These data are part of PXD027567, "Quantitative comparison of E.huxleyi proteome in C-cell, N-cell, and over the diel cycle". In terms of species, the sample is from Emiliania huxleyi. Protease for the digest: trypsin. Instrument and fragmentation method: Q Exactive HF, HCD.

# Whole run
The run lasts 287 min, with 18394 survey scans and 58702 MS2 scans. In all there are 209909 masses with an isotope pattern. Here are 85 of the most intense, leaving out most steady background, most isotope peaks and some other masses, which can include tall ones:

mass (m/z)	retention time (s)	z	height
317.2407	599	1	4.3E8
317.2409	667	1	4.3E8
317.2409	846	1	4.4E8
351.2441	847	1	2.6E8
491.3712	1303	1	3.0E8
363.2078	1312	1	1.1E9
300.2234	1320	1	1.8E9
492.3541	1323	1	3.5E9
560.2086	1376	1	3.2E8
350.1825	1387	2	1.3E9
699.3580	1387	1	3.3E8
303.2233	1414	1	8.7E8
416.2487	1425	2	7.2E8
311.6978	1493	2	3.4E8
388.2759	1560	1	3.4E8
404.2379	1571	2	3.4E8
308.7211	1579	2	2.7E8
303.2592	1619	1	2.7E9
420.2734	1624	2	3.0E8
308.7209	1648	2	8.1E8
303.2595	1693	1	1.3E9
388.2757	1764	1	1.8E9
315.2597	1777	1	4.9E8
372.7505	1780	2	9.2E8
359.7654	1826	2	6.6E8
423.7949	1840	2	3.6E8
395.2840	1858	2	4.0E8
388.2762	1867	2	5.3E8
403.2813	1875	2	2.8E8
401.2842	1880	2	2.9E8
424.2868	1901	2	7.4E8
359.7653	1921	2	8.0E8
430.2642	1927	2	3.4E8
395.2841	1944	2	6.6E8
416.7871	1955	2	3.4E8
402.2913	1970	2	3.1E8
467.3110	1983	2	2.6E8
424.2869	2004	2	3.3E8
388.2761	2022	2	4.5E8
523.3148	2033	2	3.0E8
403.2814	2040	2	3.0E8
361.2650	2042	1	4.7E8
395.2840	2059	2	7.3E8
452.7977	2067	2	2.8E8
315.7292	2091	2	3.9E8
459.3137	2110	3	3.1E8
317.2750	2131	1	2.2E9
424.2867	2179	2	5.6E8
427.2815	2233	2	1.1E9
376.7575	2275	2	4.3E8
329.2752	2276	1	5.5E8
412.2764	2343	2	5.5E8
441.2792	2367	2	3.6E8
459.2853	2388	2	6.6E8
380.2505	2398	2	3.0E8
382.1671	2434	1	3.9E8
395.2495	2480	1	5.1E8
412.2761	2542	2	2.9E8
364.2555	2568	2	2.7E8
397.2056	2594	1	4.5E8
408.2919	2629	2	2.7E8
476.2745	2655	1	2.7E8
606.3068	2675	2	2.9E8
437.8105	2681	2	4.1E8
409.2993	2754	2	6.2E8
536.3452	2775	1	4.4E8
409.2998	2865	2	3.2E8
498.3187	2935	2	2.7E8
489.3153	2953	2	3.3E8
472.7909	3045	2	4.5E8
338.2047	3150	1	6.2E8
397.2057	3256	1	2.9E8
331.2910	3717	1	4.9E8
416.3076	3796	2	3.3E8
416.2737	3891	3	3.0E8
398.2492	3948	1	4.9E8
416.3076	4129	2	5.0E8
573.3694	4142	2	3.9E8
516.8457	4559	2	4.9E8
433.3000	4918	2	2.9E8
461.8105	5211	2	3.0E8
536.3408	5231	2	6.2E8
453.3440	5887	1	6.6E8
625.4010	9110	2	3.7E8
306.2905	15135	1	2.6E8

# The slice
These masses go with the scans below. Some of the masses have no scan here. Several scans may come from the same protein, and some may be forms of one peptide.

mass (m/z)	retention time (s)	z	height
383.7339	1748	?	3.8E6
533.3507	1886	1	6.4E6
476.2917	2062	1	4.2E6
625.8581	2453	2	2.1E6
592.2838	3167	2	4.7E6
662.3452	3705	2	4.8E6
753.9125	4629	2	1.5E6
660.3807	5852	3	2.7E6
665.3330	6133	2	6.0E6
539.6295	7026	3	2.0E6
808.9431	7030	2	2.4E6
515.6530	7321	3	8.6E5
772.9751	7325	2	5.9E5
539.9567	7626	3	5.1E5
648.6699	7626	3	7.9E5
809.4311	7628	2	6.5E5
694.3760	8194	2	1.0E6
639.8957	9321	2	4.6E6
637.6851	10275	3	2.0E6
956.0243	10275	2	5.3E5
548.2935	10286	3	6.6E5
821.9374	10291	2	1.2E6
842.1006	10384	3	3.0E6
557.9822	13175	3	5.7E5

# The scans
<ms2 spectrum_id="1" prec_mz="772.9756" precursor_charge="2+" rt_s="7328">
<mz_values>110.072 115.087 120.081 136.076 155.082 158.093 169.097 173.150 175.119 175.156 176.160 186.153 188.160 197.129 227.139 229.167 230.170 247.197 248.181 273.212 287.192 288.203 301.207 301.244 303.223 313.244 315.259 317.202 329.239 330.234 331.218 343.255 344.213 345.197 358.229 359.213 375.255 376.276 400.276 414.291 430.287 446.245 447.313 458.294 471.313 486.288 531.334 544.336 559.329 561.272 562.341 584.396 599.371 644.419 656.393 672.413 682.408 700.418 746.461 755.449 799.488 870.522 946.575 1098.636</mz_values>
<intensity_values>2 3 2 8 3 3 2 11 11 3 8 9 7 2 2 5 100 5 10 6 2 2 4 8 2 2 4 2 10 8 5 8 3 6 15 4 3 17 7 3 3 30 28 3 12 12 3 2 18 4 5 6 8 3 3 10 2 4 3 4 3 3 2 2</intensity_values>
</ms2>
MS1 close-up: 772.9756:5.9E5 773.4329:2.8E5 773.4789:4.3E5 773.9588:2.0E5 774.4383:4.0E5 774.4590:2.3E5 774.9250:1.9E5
Rank 1: (tmt)-QQLTVAIDAK(tmt) (0.99)
Source protein: Uncharacterized protein (EHUX00137_LOCUS15541, A0A7S3S7C1)
What each peak is: 230.170 cleaved tag, 447.313 y2, 376.276 y1, 358.229 b1, 486.288 b2, 330.234 a1, 599.371 b3, 562.341 y3, 700.418 b4, 458.294 a2, 870.522 b6, 799.488 b5, 746.461 y5, 430.287 y2-NH3, 682.408 b4-H2O, 946.575 y7, 1098.636 b8

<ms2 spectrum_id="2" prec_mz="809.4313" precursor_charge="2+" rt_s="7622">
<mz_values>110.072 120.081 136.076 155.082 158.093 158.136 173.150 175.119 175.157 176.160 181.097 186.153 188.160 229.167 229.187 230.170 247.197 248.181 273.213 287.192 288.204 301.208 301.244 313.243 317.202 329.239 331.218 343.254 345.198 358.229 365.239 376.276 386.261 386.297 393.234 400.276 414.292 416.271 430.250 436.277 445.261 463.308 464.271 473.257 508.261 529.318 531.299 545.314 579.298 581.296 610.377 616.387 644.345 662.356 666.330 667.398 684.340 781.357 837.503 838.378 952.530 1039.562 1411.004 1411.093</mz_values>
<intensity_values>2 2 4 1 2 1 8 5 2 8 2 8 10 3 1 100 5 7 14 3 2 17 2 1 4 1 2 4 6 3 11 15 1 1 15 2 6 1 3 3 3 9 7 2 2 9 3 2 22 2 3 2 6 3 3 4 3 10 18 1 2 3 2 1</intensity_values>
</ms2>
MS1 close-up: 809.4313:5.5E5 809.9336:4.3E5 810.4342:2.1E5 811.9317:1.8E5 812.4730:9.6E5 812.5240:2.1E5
Rank 1: (tmt)-YADSN(deam)GLGFSK(tmt) (0.99)
Source protein: Photosystem II reaction center Psb28 protein (EHUX00137_LOCUS2774, A0A7S3VYJ3)
What each peak is: 230.170 cleaved tag, 579.298 b3, 837.503 y6, 376.276 y1, 393.234 b1, 365.239 a1, 781.357 b5, 463.308 y2, 464.271 b2, 667.398 y4, 136.076 Y immonium, 1039.562 y8, 666.330 b4, 610.377 y3, 436.277 a2, 120.081 F immonium, 952.530 y7, 838.378 b6

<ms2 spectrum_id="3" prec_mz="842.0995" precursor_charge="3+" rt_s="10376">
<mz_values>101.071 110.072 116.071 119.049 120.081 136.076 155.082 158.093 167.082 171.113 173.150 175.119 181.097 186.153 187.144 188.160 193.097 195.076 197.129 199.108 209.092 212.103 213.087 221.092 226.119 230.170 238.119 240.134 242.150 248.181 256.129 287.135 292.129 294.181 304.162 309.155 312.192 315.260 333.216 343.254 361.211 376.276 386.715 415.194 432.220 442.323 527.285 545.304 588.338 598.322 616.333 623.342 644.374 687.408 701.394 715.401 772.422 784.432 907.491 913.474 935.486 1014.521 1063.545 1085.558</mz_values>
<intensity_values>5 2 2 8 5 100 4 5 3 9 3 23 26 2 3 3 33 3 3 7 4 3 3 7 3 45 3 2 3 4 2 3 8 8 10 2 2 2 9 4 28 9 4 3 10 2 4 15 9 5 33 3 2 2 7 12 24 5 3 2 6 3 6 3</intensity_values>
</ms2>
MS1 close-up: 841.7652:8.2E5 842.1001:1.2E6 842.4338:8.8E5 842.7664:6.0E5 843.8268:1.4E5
Rank 1: none found

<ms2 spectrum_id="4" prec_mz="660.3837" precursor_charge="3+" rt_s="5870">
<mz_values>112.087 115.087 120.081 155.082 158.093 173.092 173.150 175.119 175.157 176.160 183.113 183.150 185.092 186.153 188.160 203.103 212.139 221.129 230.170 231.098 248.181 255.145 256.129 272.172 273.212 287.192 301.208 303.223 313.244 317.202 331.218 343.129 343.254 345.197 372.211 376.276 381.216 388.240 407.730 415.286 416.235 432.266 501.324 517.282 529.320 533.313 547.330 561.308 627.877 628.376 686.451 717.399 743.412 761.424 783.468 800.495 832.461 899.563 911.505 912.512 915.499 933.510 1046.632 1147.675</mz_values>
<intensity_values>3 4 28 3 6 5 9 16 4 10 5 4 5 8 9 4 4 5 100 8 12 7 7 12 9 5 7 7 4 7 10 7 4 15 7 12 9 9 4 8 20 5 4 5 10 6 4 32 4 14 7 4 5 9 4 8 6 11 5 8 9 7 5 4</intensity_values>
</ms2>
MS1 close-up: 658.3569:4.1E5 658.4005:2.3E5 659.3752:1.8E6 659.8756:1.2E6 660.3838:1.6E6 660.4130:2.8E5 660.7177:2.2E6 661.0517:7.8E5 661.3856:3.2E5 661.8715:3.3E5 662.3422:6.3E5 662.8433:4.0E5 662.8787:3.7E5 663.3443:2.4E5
Rank 1: (tmt)-TTEVTATFVNGK(tmt)PR (0.99)
Source protein: Photosystem II reaction center Psb28 protein (EHUX00137_LOCUS2774, A0A7S3VYJ3)
What each peak is: 230.170 cleaved tag, 561.308 b3, 120.081 F immonium, 175.119 y1, 272.172 y2, 899.563 y6, 331.218 b1, 761.424 b5, 915.499 b7-H2O, 800.495 y5, 303.223 a1, 933.510 b7, 255.145 y2-NH3, 686.451 y4, 158.093 y1-NH3, 533.313 a3, 832.461 b6, 1046.632 y7, 432.266 b2, 743.412 b5-H2O, 1147.675 y8, 783.468 y5-NH3, 112.087 R-NH3 immonium

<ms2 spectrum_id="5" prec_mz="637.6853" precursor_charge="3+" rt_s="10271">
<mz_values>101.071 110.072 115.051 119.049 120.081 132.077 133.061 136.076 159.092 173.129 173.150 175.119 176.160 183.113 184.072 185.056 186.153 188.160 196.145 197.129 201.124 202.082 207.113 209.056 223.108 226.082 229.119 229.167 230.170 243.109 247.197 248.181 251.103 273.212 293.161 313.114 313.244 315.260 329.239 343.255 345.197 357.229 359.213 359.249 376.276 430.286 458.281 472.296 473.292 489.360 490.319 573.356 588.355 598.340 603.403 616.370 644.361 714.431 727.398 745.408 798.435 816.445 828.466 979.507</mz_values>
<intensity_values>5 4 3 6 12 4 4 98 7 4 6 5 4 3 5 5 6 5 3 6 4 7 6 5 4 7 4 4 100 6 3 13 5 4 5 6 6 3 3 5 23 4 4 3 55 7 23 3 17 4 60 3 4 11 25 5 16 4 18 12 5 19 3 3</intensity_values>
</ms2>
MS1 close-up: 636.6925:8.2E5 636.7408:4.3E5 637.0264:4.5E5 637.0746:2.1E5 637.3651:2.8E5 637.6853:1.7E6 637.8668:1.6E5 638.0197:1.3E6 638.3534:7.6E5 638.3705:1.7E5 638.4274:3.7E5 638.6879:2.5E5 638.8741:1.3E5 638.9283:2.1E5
Rank 1: (tmt)-DLWTAYSNQLNK(tmt) (0.99)
Source protein: ATP synthase F0 subunit 4 (atp4, Q6VED8)
What each peak is: 230.170 cleaved tag, 136.076 Y immonium, 490.319 y2, 376.276 y1, 603.403 y3, 458.281 b2, 345.197 b1, 816.445 b5, 473.292 y2-NH3, 644.361 b3, 745.408 b4, 202.082 SN internal, 430.286 a2, 159.092 W immonium, 243.109 NQ internal, 184.072 SN-H2O internal, 798.435 b5-H2O, 101.071 Q immonium, 616.370 a3, 251.103 YS internal, 223.108 YS-CO internal, 714.431 y4-NH3, 979.507 b6, 359.249 y1-NH3

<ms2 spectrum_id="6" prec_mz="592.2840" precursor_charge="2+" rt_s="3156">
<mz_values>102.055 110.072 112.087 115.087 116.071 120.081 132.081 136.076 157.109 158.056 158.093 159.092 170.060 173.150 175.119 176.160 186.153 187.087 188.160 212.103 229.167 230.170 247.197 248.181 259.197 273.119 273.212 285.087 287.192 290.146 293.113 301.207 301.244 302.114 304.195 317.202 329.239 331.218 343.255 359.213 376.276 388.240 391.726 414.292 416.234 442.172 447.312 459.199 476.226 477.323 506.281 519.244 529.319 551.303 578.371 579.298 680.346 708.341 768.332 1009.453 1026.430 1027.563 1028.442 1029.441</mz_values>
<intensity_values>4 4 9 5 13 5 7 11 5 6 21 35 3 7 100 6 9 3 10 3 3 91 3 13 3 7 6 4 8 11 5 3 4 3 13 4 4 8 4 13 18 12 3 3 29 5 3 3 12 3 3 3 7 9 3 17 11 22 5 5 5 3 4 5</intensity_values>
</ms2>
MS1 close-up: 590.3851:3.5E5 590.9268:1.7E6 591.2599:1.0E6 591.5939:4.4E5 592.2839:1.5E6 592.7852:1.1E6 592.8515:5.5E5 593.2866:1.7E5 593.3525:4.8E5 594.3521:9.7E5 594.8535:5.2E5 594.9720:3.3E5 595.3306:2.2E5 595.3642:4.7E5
Rank 1: (tmt)-GEYEWDR (0.99)
Source protein: Photosystem II reaction center Psb28 protein (EHUX00137_LOCUS2774, A0A7S3VYJ3)
What each peak is: 175.119 y1, 230.170 cleaved tag, 159.092 W immonium, 416.234 b2, 708.341 b4, 158.093 y1-NH3, 579.298 b3, 388.240 a2, 476.226 y3, 136.076 Y immonium, 290.146 y2, 680.346 a4, 551.303 a3, 112.087 R-NH3 immonium, 287.192 b1, 273.119 y2-NH3, 768.332 y5, 157.109 y1-H2O, 1009.453 b6, 293.113 EY internal, 102.055 E immonium, 459.199 y3-NH3, 259.197 a1, 302.114 WD internal

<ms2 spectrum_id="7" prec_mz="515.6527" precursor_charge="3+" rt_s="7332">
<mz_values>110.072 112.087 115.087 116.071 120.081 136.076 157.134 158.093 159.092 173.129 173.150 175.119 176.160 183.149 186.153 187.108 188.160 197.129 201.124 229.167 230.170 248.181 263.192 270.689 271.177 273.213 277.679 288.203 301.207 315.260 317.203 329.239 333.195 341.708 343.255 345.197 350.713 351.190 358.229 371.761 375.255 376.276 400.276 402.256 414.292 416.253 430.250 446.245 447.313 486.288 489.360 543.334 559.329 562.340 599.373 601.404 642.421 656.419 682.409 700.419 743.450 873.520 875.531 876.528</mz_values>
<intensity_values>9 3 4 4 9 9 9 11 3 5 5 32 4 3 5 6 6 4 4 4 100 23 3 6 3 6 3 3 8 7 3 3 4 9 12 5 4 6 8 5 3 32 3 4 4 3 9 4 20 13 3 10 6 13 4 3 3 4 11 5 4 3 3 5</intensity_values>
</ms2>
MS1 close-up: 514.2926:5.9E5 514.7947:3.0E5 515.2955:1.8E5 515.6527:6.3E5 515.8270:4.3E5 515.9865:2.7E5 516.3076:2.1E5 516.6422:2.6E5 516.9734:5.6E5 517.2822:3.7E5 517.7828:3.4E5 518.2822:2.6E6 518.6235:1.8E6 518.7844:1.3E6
Same neutral mass as scan 1, in a different charge state and at about the same time. The peaks in common include that scan's b1, b2, b3, b4, y1, y2 and y3.
Rank 1: (tmt)-QQLTVAIDAK(tmt) (0.99)
Source protein: Uncharacterized protein (EHUX00137_LOCUS15541, A0A7S3S7C1)
What each peak is: 230.170 cleaved tag, 376.276 y1, 447.313 y2, 562.340 y3, 486.288 b2, 682.409 b4-H2O, 358.229 b1, 700.419 b4, 599.373 b3

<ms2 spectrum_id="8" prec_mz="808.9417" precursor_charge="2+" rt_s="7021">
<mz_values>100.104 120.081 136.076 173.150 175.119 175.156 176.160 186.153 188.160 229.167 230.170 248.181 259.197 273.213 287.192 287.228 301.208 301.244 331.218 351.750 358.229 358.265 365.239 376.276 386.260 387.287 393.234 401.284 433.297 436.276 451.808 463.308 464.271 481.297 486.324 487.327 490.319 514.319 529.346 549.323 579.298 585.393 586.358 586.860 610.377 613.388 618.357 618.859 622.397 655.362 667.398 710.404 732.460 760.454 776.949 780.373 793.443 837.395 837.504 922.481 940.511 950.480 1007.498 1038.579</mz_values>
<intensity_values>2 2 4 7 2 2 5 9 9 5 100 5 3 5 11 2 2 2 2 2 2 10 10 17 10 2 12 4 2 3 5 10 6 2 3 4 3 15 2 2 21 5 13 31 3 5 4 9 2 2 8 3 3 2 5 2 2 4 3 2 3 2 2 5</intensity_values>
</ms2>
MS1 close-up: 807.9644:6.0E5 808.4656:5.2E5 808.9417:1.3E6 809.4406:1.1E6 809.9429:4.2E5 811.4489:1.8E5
Compared with scan 2, this peptide measures about 0.98 Da lighter. Shared peaks include scan 2's b1, b2, b3, y1, y2, y3, y4 and y6. Shifted by that mass: scan 2's b5 to 780.373, b6 to 837.395, y8 to 1038.579.
Rank 1: (tmt)-YADSNGLGFSK(tmt) (0.99)
Source protein: Photosystem II reaction center Psb28 protein (EHUX00137_LOCUS2774, A0A7S3VYJ3)
What each peak is: 230.170 cleaved tag, 579.298 b3, 376.276 y1, 393.234 b1, 365.239 a1, 358.265 y1-H2O, 463.308 y2, 667.398 y4, 464.271 b2, 1038.579 y8, 837.395 b6, 136.076 Y immonium, 837.504 y6, 436.276 a2, 610.377 y3, 120.081 F immonium, 950.480 b7, 780.373 b5, 1007.498 b8, 922.481 a7

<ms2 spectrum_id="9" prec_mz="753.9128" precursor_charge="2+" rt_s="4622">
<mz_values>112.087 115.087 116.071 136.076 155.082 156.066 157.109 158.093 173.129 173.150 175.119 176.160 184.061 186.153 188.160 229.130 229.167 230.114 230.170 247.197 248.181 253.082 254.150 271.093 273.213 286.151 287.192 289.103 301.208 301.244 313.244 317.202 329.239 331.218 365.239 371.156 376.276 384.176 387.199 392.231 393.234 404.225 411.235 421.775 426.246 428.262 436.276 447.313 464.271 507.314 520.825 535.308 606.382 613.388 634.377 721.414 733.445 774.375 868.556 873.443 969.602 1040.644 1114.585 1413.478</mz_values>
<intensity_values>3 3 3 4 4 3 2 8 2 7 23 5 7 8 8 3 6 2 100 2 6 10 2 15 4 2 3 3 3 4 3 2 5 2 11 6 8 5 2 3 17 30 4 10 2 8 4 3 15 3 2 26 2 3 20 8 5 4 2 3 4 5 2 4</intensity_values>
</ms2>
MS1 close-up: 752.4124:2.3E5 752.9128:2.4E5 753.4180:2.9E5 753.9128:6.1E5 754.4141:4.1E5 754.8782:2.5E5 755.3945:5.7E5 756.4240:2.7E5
Rank 1: (tmt)-YAAVVPTGDTGAR (0.99)
Source protein: Uncharacterized protein (EHUX00137_LOCUS15541, A0A7S3S7C1)
What each peak is: 230.170 cleaved tag, 404.225 y4, 535.308 b3, 175.119 y1, 634.377 b4, 393.234 b1, 464.271 b2, 365.239 a1, 158.093 y1-NH3, 371.156 PTGD internal, 733.445 b5, 136.076 Y immonium, 436.276 a2, 774.375 y8, 873.443 y9, 507.314 a3, 229.130 y2-NH3, 112.087 R-NH3 immonium, 387.199 y4-NH3, 286.151 y3-NH3, 606.382 a4, 1114.585 y12, 230.114 TGA internal, 157.109 y1-H2O

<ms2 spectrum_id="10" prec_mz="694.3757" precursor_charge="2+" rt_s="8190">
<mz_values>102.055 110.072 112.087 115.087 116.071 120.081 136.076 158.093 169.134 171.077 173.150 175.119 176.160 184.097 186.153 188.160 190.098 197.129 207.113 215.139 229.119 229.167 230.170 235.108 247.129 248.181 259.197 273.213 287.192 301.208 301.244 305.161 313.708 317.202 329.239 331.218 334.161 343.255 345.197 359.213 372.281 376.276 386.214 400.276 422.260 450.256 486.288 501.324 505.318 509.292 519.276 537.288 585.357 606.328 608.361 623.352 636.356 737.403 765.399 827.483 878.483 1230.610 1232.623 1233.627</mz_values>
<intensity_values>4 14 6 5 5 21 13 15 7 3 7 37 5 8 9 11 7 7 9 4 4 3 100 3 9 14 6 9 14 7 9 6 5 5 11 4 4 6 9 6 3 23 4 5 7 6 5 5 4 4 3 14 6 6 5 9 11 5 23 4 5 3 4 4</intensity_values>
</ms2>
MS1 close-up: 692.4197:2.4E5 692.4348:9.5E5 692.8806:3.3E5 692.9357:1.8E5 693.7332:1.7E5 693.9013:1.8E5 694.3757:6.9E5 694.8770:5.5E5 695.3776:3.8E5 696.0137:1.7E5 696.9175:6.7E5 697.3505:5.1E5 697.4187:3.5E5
Rank 1: (tmt)-GYSVELTSFR (0.99)
Source protein: Uncharacterized protein (EHUX00137_LOCUS15541, A0A7S3S7C1)
What each peak is: 230.170 cleaved tag, 175.119 y1, 765.399 b5, 120.081 F immonium, 158.093 y1-NH3, 287.192 b1, 537.288 b3, 136.076 Y immonium, 636.356 b4, 623.352 y5, 422.260 a2, 259.197 a1, 450.256 b2, 112.087 R-NH3 immonium, 305.161 y2-NH3, 606.328 y5-NH3, 608.361 a4, 878.483 b6, 737.403 a5, 509.292 a3, 102.055 E immonium, 519.276 b3-H2O

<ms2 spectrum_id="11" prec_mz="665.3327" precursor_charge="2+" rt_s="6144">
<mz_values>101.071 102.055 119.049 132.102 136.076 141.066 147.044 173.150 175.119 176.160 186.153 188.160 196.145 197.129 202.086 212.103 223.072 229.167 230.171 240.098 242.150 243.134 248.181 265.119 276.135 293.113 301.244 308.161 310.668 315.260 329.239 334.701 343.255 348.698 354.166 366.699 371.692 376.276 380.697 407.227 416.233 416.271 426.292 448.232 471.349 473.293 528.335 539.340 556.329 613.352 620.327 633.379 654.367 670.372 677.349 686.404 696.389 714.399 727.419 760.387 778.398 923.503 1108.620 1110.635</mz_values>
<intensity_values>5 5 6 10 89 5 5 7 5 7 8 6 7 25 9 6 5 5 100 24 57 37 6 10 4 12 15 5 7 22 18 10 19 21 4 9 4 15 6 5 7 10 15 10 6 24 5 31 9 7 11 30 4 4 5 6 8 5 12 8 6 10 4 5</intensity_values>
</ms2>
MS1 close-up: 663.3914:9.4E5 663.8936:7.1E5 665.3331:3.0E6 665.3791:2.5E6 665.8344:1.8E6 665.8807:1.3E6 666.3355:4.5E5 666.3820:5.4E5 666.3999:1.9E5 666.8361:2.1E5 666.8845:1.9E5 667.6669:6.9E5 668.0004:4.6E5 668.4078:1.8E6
Rank 1: unknown

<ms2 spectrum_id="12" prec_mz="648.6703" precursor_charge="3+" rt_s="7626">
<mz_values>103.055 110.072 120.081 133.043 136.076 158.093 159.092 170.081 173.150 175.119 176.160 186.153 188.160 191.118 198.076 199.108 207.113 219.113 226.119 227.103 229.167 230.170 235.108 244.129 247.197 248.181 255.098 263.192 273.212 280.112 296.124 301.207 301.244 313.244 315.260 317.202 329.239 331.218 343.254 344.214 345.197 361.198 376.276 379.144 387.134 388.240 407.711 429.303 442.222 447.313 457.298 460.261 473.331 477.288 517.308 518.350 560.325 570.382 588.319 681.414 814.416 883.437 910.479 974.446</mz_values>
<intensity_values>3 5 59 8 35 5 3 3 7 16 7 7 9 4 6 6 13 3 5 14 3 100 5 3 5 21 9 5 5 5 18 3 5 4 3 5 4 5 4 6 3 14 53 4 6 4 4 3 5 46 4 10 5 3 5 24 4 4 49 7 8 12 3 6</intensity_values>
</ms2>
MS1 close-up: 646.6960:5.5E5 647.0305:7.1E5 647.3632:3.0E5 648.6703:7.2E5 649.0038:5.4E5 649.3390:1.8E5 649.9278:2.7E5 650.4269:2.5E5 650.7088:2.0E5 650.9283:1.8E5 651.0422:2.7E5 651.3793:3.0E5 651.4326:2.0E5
Rank 1: (tmt)-TEQPEC(cam)FAAYAAK(tmt) (0.99)
Source protein: Uncharacterized protein (EMIHUDRAFT_371199, R1DEV1)
What each peak is: 230.170 cleaved tag, 120.081 F immonium, 376.276 y1, 588.319 b3, 447.313 y2, 136.076 Y immonium, 518.350 y3, 227.103 PE internal, 207.113 AY-CO internal, 460.261 b2, 814.416 b5, 133.043 C(cam) immonium, 681.414 y4, 974.446 b6, 199.108 PE-CO internal, 387.134 PEC(cam) internal, 331.218 b1, 235.108 AY internal, 226.119 QP internal, 379.144 C(cam)FA internal, 191.118 FA-CO internal, 560.325 a3, 429.303 y2-H2O, 219.113 FA internal

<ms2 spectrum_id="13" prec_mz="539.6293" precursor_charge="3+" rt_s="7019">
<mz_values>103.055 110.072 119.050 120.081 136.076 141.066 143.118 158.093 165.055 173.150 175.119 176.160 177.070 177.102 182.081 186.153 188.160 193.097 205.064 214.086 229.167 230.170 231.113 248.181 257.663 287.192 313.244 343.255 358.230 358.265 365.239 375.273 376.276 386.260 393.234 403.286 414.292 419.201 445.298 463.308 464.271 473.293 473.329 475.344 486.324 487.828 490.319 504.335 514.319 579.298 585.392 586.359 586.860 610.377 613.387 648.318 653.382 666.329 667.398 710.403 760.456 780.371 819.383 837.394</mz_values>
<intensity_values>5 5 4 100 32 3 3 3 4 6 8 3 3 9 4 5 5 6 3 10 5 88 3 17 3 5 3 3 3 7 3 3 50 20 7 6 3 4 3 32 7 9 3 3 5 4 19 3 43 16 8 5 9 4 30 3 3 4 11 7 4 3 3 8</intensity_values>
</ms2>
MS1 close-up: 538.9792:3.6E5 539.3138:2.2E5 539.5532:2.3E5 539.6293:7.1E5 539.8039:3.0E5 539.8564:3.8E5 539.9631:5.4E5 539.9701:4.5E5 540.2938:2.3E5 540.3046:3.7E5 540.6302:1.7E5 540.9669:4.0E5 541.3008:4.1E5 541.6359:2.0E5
Same neutral mass as scan 8, in a different charge state and at about the same time. Recurring here: scan 8's b2, b3, b5, b6, y1, y2, y3 and y4.
Rank 1: (tmt)-YADSNGLGFSK(tmt) (0.99)
Source protein: Photosystem II reaction center Psb28 protein (EHUX00137_LOCUS2774, A0A7S3VYJ3)
What each peak is: 120.081 F immonium, 230.170 cleaved tag, 376.276 y1, 136.076 Y immonium, 463.308 y2, 579.298 b3, 667.398 y4, 837.394 b6, 358.265 y1-H2O, 393.234 b1, 464.271 b2, 666.329 b4, 610.377 y3, 648.318 b4-H2O, 365.239 a1, 780.371 b5, 819.383 b6-H2O, 445.298 y2-H2O
Likely co-fragmented peptide: (tmt)-GVQVFM(ox)GYNK(tmt) (3+), giving 386.260 b2, 490.319 y2, 514.319 b3, 613.387 b4, 653.382 y3, 710.403 y4, 760.456 b5

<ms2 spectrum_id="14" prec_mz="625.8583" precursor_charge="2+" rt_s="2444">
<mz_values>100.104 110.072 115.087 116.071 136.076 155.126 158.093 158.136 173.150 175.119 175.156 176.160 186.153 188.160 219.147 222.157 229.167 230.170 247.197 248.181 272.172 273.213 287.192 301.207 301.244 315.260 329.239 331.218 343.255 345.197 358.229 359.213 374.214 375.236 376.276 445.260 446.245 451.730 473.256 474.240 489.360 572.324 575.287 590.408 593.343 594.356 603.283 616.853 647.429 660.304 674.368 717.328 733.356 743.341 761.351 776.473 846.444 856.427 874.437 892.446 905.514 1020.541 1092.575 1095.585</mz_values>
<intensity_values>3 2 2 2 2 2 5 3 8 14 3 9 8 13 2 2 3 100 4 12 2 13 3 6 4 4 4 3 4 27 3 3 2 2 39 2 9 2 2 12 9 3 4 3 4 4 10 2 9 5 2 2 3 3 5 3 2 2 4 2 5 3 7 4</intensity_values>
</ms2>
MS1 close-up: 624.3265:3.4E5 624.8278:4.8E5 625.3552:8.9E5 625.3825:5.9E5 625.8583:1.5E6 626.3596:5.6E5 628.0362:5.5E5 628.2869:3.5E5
Rank 1: (tmt)-DEEGTLK(tmt) with an M+1 precursor (0.99)
Source protein: Photosystem II reaction center Psb28 protein (EHUX00137_LOCUS2774, A0A7S3VYJ3)
What each peak is: 230.170 cleaved tag, 376.276 y1, 345.197 b1, 474.240 b2, 603.283 b3, 446.245 a2, 647.429 y4, 489.360 y2, 905.514 y6, 761.351 b5, 660.304 b4, 874.437 b6, 575.287 a3, 776.473 y5, 733.356 a5, 743.341 b5-H2O, 590.408 y3, 846.444 a6, 856.427 b6-H2O

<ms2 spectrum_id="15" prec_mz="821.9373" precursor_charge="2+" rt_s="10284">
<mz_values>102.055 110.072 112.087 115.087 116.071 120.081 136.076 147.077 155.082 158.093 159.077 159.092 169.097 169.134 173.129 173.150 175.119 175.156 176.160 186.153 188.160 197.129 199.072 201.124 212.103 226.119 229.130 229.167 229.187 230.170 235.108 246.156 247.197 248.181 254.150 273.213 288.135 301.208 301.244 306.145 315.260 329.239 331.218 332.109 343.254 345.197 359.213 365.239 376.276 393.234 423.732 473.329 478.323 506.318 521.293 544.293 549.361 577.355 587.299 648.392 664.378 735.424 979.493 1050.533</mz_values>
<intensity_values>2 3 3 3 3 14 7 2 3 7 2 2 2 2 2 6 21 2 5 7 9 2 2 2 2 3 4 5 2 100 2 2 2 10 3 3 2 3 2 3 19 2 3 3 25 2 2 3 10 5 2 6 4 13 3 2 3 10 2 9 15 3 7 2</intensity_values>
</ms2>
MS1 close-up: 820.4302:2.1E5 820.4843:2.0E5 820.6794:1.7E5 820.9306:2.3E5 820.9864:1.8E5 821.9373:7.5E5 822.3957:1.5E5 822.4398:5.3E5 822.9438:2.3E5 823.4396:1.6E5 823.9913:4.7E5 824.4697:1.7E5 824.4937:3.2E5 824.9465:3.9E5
Rank 1: (tmt)-LYAASEDAFSLAR (0.99)
Source protein: TLC domain-containing protein (EMIHUDRAFT_447899, R1EAR8)
What each peak is: 230.170 cleaved tag, 343.254 b1, 175.119 y1, 315.260 a1, 664.378 y6, 120.081 F immonium, 506.318 b2, 577.355 b3, 648.392 b4, 136.076 Y immonium, 158.093 y1-NH3, 979.493 b7, 229.130 y2-NH3, 478.323 a2, 735.424 b5, 112.087 R-NH3 immonium, 332.109 SED internal, 549.361 a3, 306.145 YAA internal, 1050.533 b8, 246.156 y2, 102.055 E immonium

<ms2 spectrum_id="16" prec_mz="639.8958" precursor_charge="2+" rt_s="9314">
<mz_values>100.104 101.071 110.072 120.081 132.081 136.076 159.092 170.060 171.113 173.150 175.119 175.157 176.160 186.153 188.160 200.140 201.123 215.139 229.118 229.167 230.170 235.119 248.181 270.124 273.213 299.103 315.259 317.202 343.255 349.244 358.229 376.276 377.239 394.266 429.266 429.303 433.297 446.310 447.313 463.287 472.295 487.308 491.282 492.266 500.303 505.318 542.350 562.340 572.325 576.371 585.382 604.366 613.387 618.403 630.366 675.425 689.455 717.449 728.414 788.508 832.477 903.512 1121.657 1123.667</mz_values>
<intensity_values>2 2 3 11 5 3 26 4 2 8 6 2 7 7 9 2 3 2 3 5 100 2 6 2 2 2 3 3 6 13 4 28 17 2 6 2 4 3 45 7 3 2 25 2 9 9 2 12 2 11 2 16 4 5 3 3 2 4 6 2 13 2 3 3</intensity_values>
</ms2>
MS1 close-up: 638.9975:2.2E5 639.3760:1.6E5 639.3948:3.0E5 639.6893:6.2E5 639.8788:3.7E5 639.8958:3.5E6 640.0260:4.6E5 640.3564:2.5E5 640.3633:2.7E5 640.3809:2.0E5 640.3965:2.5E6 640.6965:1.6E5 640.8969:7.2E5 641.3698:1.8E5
Rank 1: (tmt)-FNLIDAK(tmt) (0.99)
Source protein: ATP synthase F0 subunit 4 (atp4, Q6VED8)
What each peak is: 230.170 cleaved tag, 447.313 y2, 376.276 y1, 491.282 b2, 377.239 b1, 604.366 b3, 832.477 b5, 349.244 a1, 562.340 y3, 120.081 F immonium, 576.371 a3, 463.287 a2, 717.449 b4, 229.118 ID internal, 675.425 y4, 201.123 ID-CO internal, 788.508 y5, 689.455 a4, 429.303 y2-H2O, 903.512 b6

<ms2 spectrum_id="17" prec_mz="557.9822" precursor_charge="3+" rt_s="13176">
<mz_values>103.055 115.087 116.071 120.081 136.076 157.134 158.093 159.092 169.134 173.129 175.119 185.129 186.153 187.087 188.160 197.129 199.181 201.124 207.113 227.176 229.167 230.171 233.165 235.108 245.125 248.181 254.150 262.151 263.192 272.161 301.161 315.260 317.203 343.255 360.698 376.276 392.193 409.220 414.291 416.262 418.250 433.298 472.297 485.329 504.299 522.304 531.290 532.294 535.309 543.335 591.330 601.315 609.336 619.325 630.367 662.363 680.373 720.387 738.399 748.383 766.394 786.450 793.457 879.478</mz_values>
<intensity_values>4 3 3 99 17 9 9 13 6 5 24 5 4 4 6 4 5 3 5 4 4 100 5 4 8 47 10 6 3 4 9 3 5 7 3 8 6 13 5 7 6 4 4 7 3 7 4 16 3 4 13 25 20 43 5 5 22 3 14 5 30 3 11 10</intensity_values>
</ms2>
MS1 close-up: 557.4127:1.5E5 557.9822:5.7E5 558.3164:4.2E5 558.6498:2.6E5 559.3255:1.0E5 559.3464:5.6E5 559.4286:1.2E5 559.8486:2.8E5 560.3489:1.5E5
Rank 1: (tmt)-STNSFILASLFSR (0.99)
Source protein: ATP synthase F0 subunit 4 (atp4, Q6VED8)
What each peak is: 230.171 cleaved tag, 120.081 F immonium, 619.325 b4, 766.394 b5, 601.315 b4-H2O, 175.119 y1, 680.373 y6, 609.336 y5, 532.294 b3, 738.399 a5, 409.220 y3, 591.330 y5-H2O, 793.457 y7, 879.478 b6, 254.150 LAS-H2O internal, 158.093 y1-NH3, 157.134 LA-CO internal, 245.125 y2-NH3, 522.304 y4, 392.193 y3-NH3, 262.151 y2, 418.250 b2, 748.383 b5-H2O, 173.129 SL-CO internal, 317.203 b1, 185.129 LA internal, 207.113 SF-CO internal, 662.363 y6-H2O, 199.181 IL-CO internal, 272.161 LAS internal, 235.108 SF internal, 227.176 IL internal, 504.299 a3, 201.124 SL internal

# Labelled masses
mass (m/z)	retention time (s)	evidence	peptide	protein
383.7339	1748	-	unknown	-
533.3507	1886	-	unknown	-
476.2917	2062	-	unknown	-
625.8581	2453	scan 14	(tmt)-DEEGTLK(tmt) with an M+1 precursor	Photosystem II reaction center Psb28 protein (A0A7S3VYJ3)
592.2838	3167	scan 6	(tmt)-GEYEWDR	Photosystem II reaction center Psb28 protein (A0A7S3VYJ3)
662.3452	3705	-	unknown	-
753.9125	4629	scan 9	(tmt)-YAAVVPTGDTGAR	Uncharacterized protein (A0A7S3S7C1)
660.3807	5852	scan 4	(tmt)-TTEVTATFVNGK(tmt)PR	Photosystem II reaction center Psb28 protein (A0A7S3VYJ3)
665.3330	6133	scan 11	unknown	-
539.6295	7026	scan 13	(tmt)-YADSNGLGFSK(tmt)	Photosystem II reaction center Psb28 protein (A0A7S3VYJ3)
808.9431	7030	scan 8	(tmt)-YADSNGLGFSK(tmt)	Photosystem II reaction center Psb28 protein (A0A7S3VYJ3)
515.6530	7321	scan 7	(tmt)-QQLTVAIDAK(tmt)	Uncharacterized protein (A0A7S3S7C1)
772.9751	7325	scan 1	(tmt)-QQLTVAIDAK(tmt)	Uncharacterized protein (A0A7S3S7C1)
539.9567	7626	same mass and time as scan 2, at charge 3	(tmt)-YADSN(deam)GLGFSK(tmt)	Photosystem II reaction center Psb28 protein (A0A7S3VYJ3)
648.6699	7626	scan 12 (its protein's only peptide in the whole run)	(tmt)-TEQPEC(cam)FAAYAAK(tmt)	Uncharacterized protein (R1DEV1) (rests on one peptide)
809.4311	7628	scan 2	(tmt)-YADSN(deam)GLGFSK(tmt)	Photosystem II reaction center Psb28 protein (A0A7S3VYJ3)
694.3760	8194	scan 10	(tmt)-GYSVELTSFR	Uncharacterized protein (A0A7S3S7C1)
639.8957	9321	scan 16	(tmt)-FNLIDAK(tmt)	atp4
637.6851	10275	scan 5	(tmt)-DLWTAYSNQLNK(tmt)	atp4
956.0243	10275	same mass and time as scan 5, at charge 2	(tmt)-DLWTAYSNQLNK(tmt)	atp4
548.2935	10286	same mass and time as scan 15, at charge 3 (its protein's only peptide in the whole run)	(tmt)-LYAASEDAFSLAR	TLC domain-containing protein (R1EAR8) (rests on one peptide)
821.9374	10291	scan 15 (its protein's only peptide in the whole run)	(tmt)-LYAASEDAFSLAR	TLC domain-containing protein (R1EAR8) (rests on one peptide)
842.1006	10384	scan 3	unknown	-
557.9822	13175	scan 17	(tmt)-STNSFILASLFSR	atp4

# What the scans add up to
- Scans 1, 7, 9 and 10: 3 peptides of Uncharacterized protein (EHUX00137_LOCUS15541, A0A7S3S7C1). These scans cover residues 108-117, 213-225 and 636-645 of its 805 residues.
- Scans 2, 4, 6, 8, 13 and 14: 4 peptides of Photosystem II reaction center Psb28 protein (EHUX00137_LOCUS2774, A0A7S3VYJ3). These scans cover residues 129-149, 159-165 and 173-183 of its 184 residues.
- Scans 5, 16 and 17: 3 peptides of ATP synthase F0 subunit 4 (atp4, Q6VED8). These scans cover residues 107-113 and 126-150 of its 155 residues.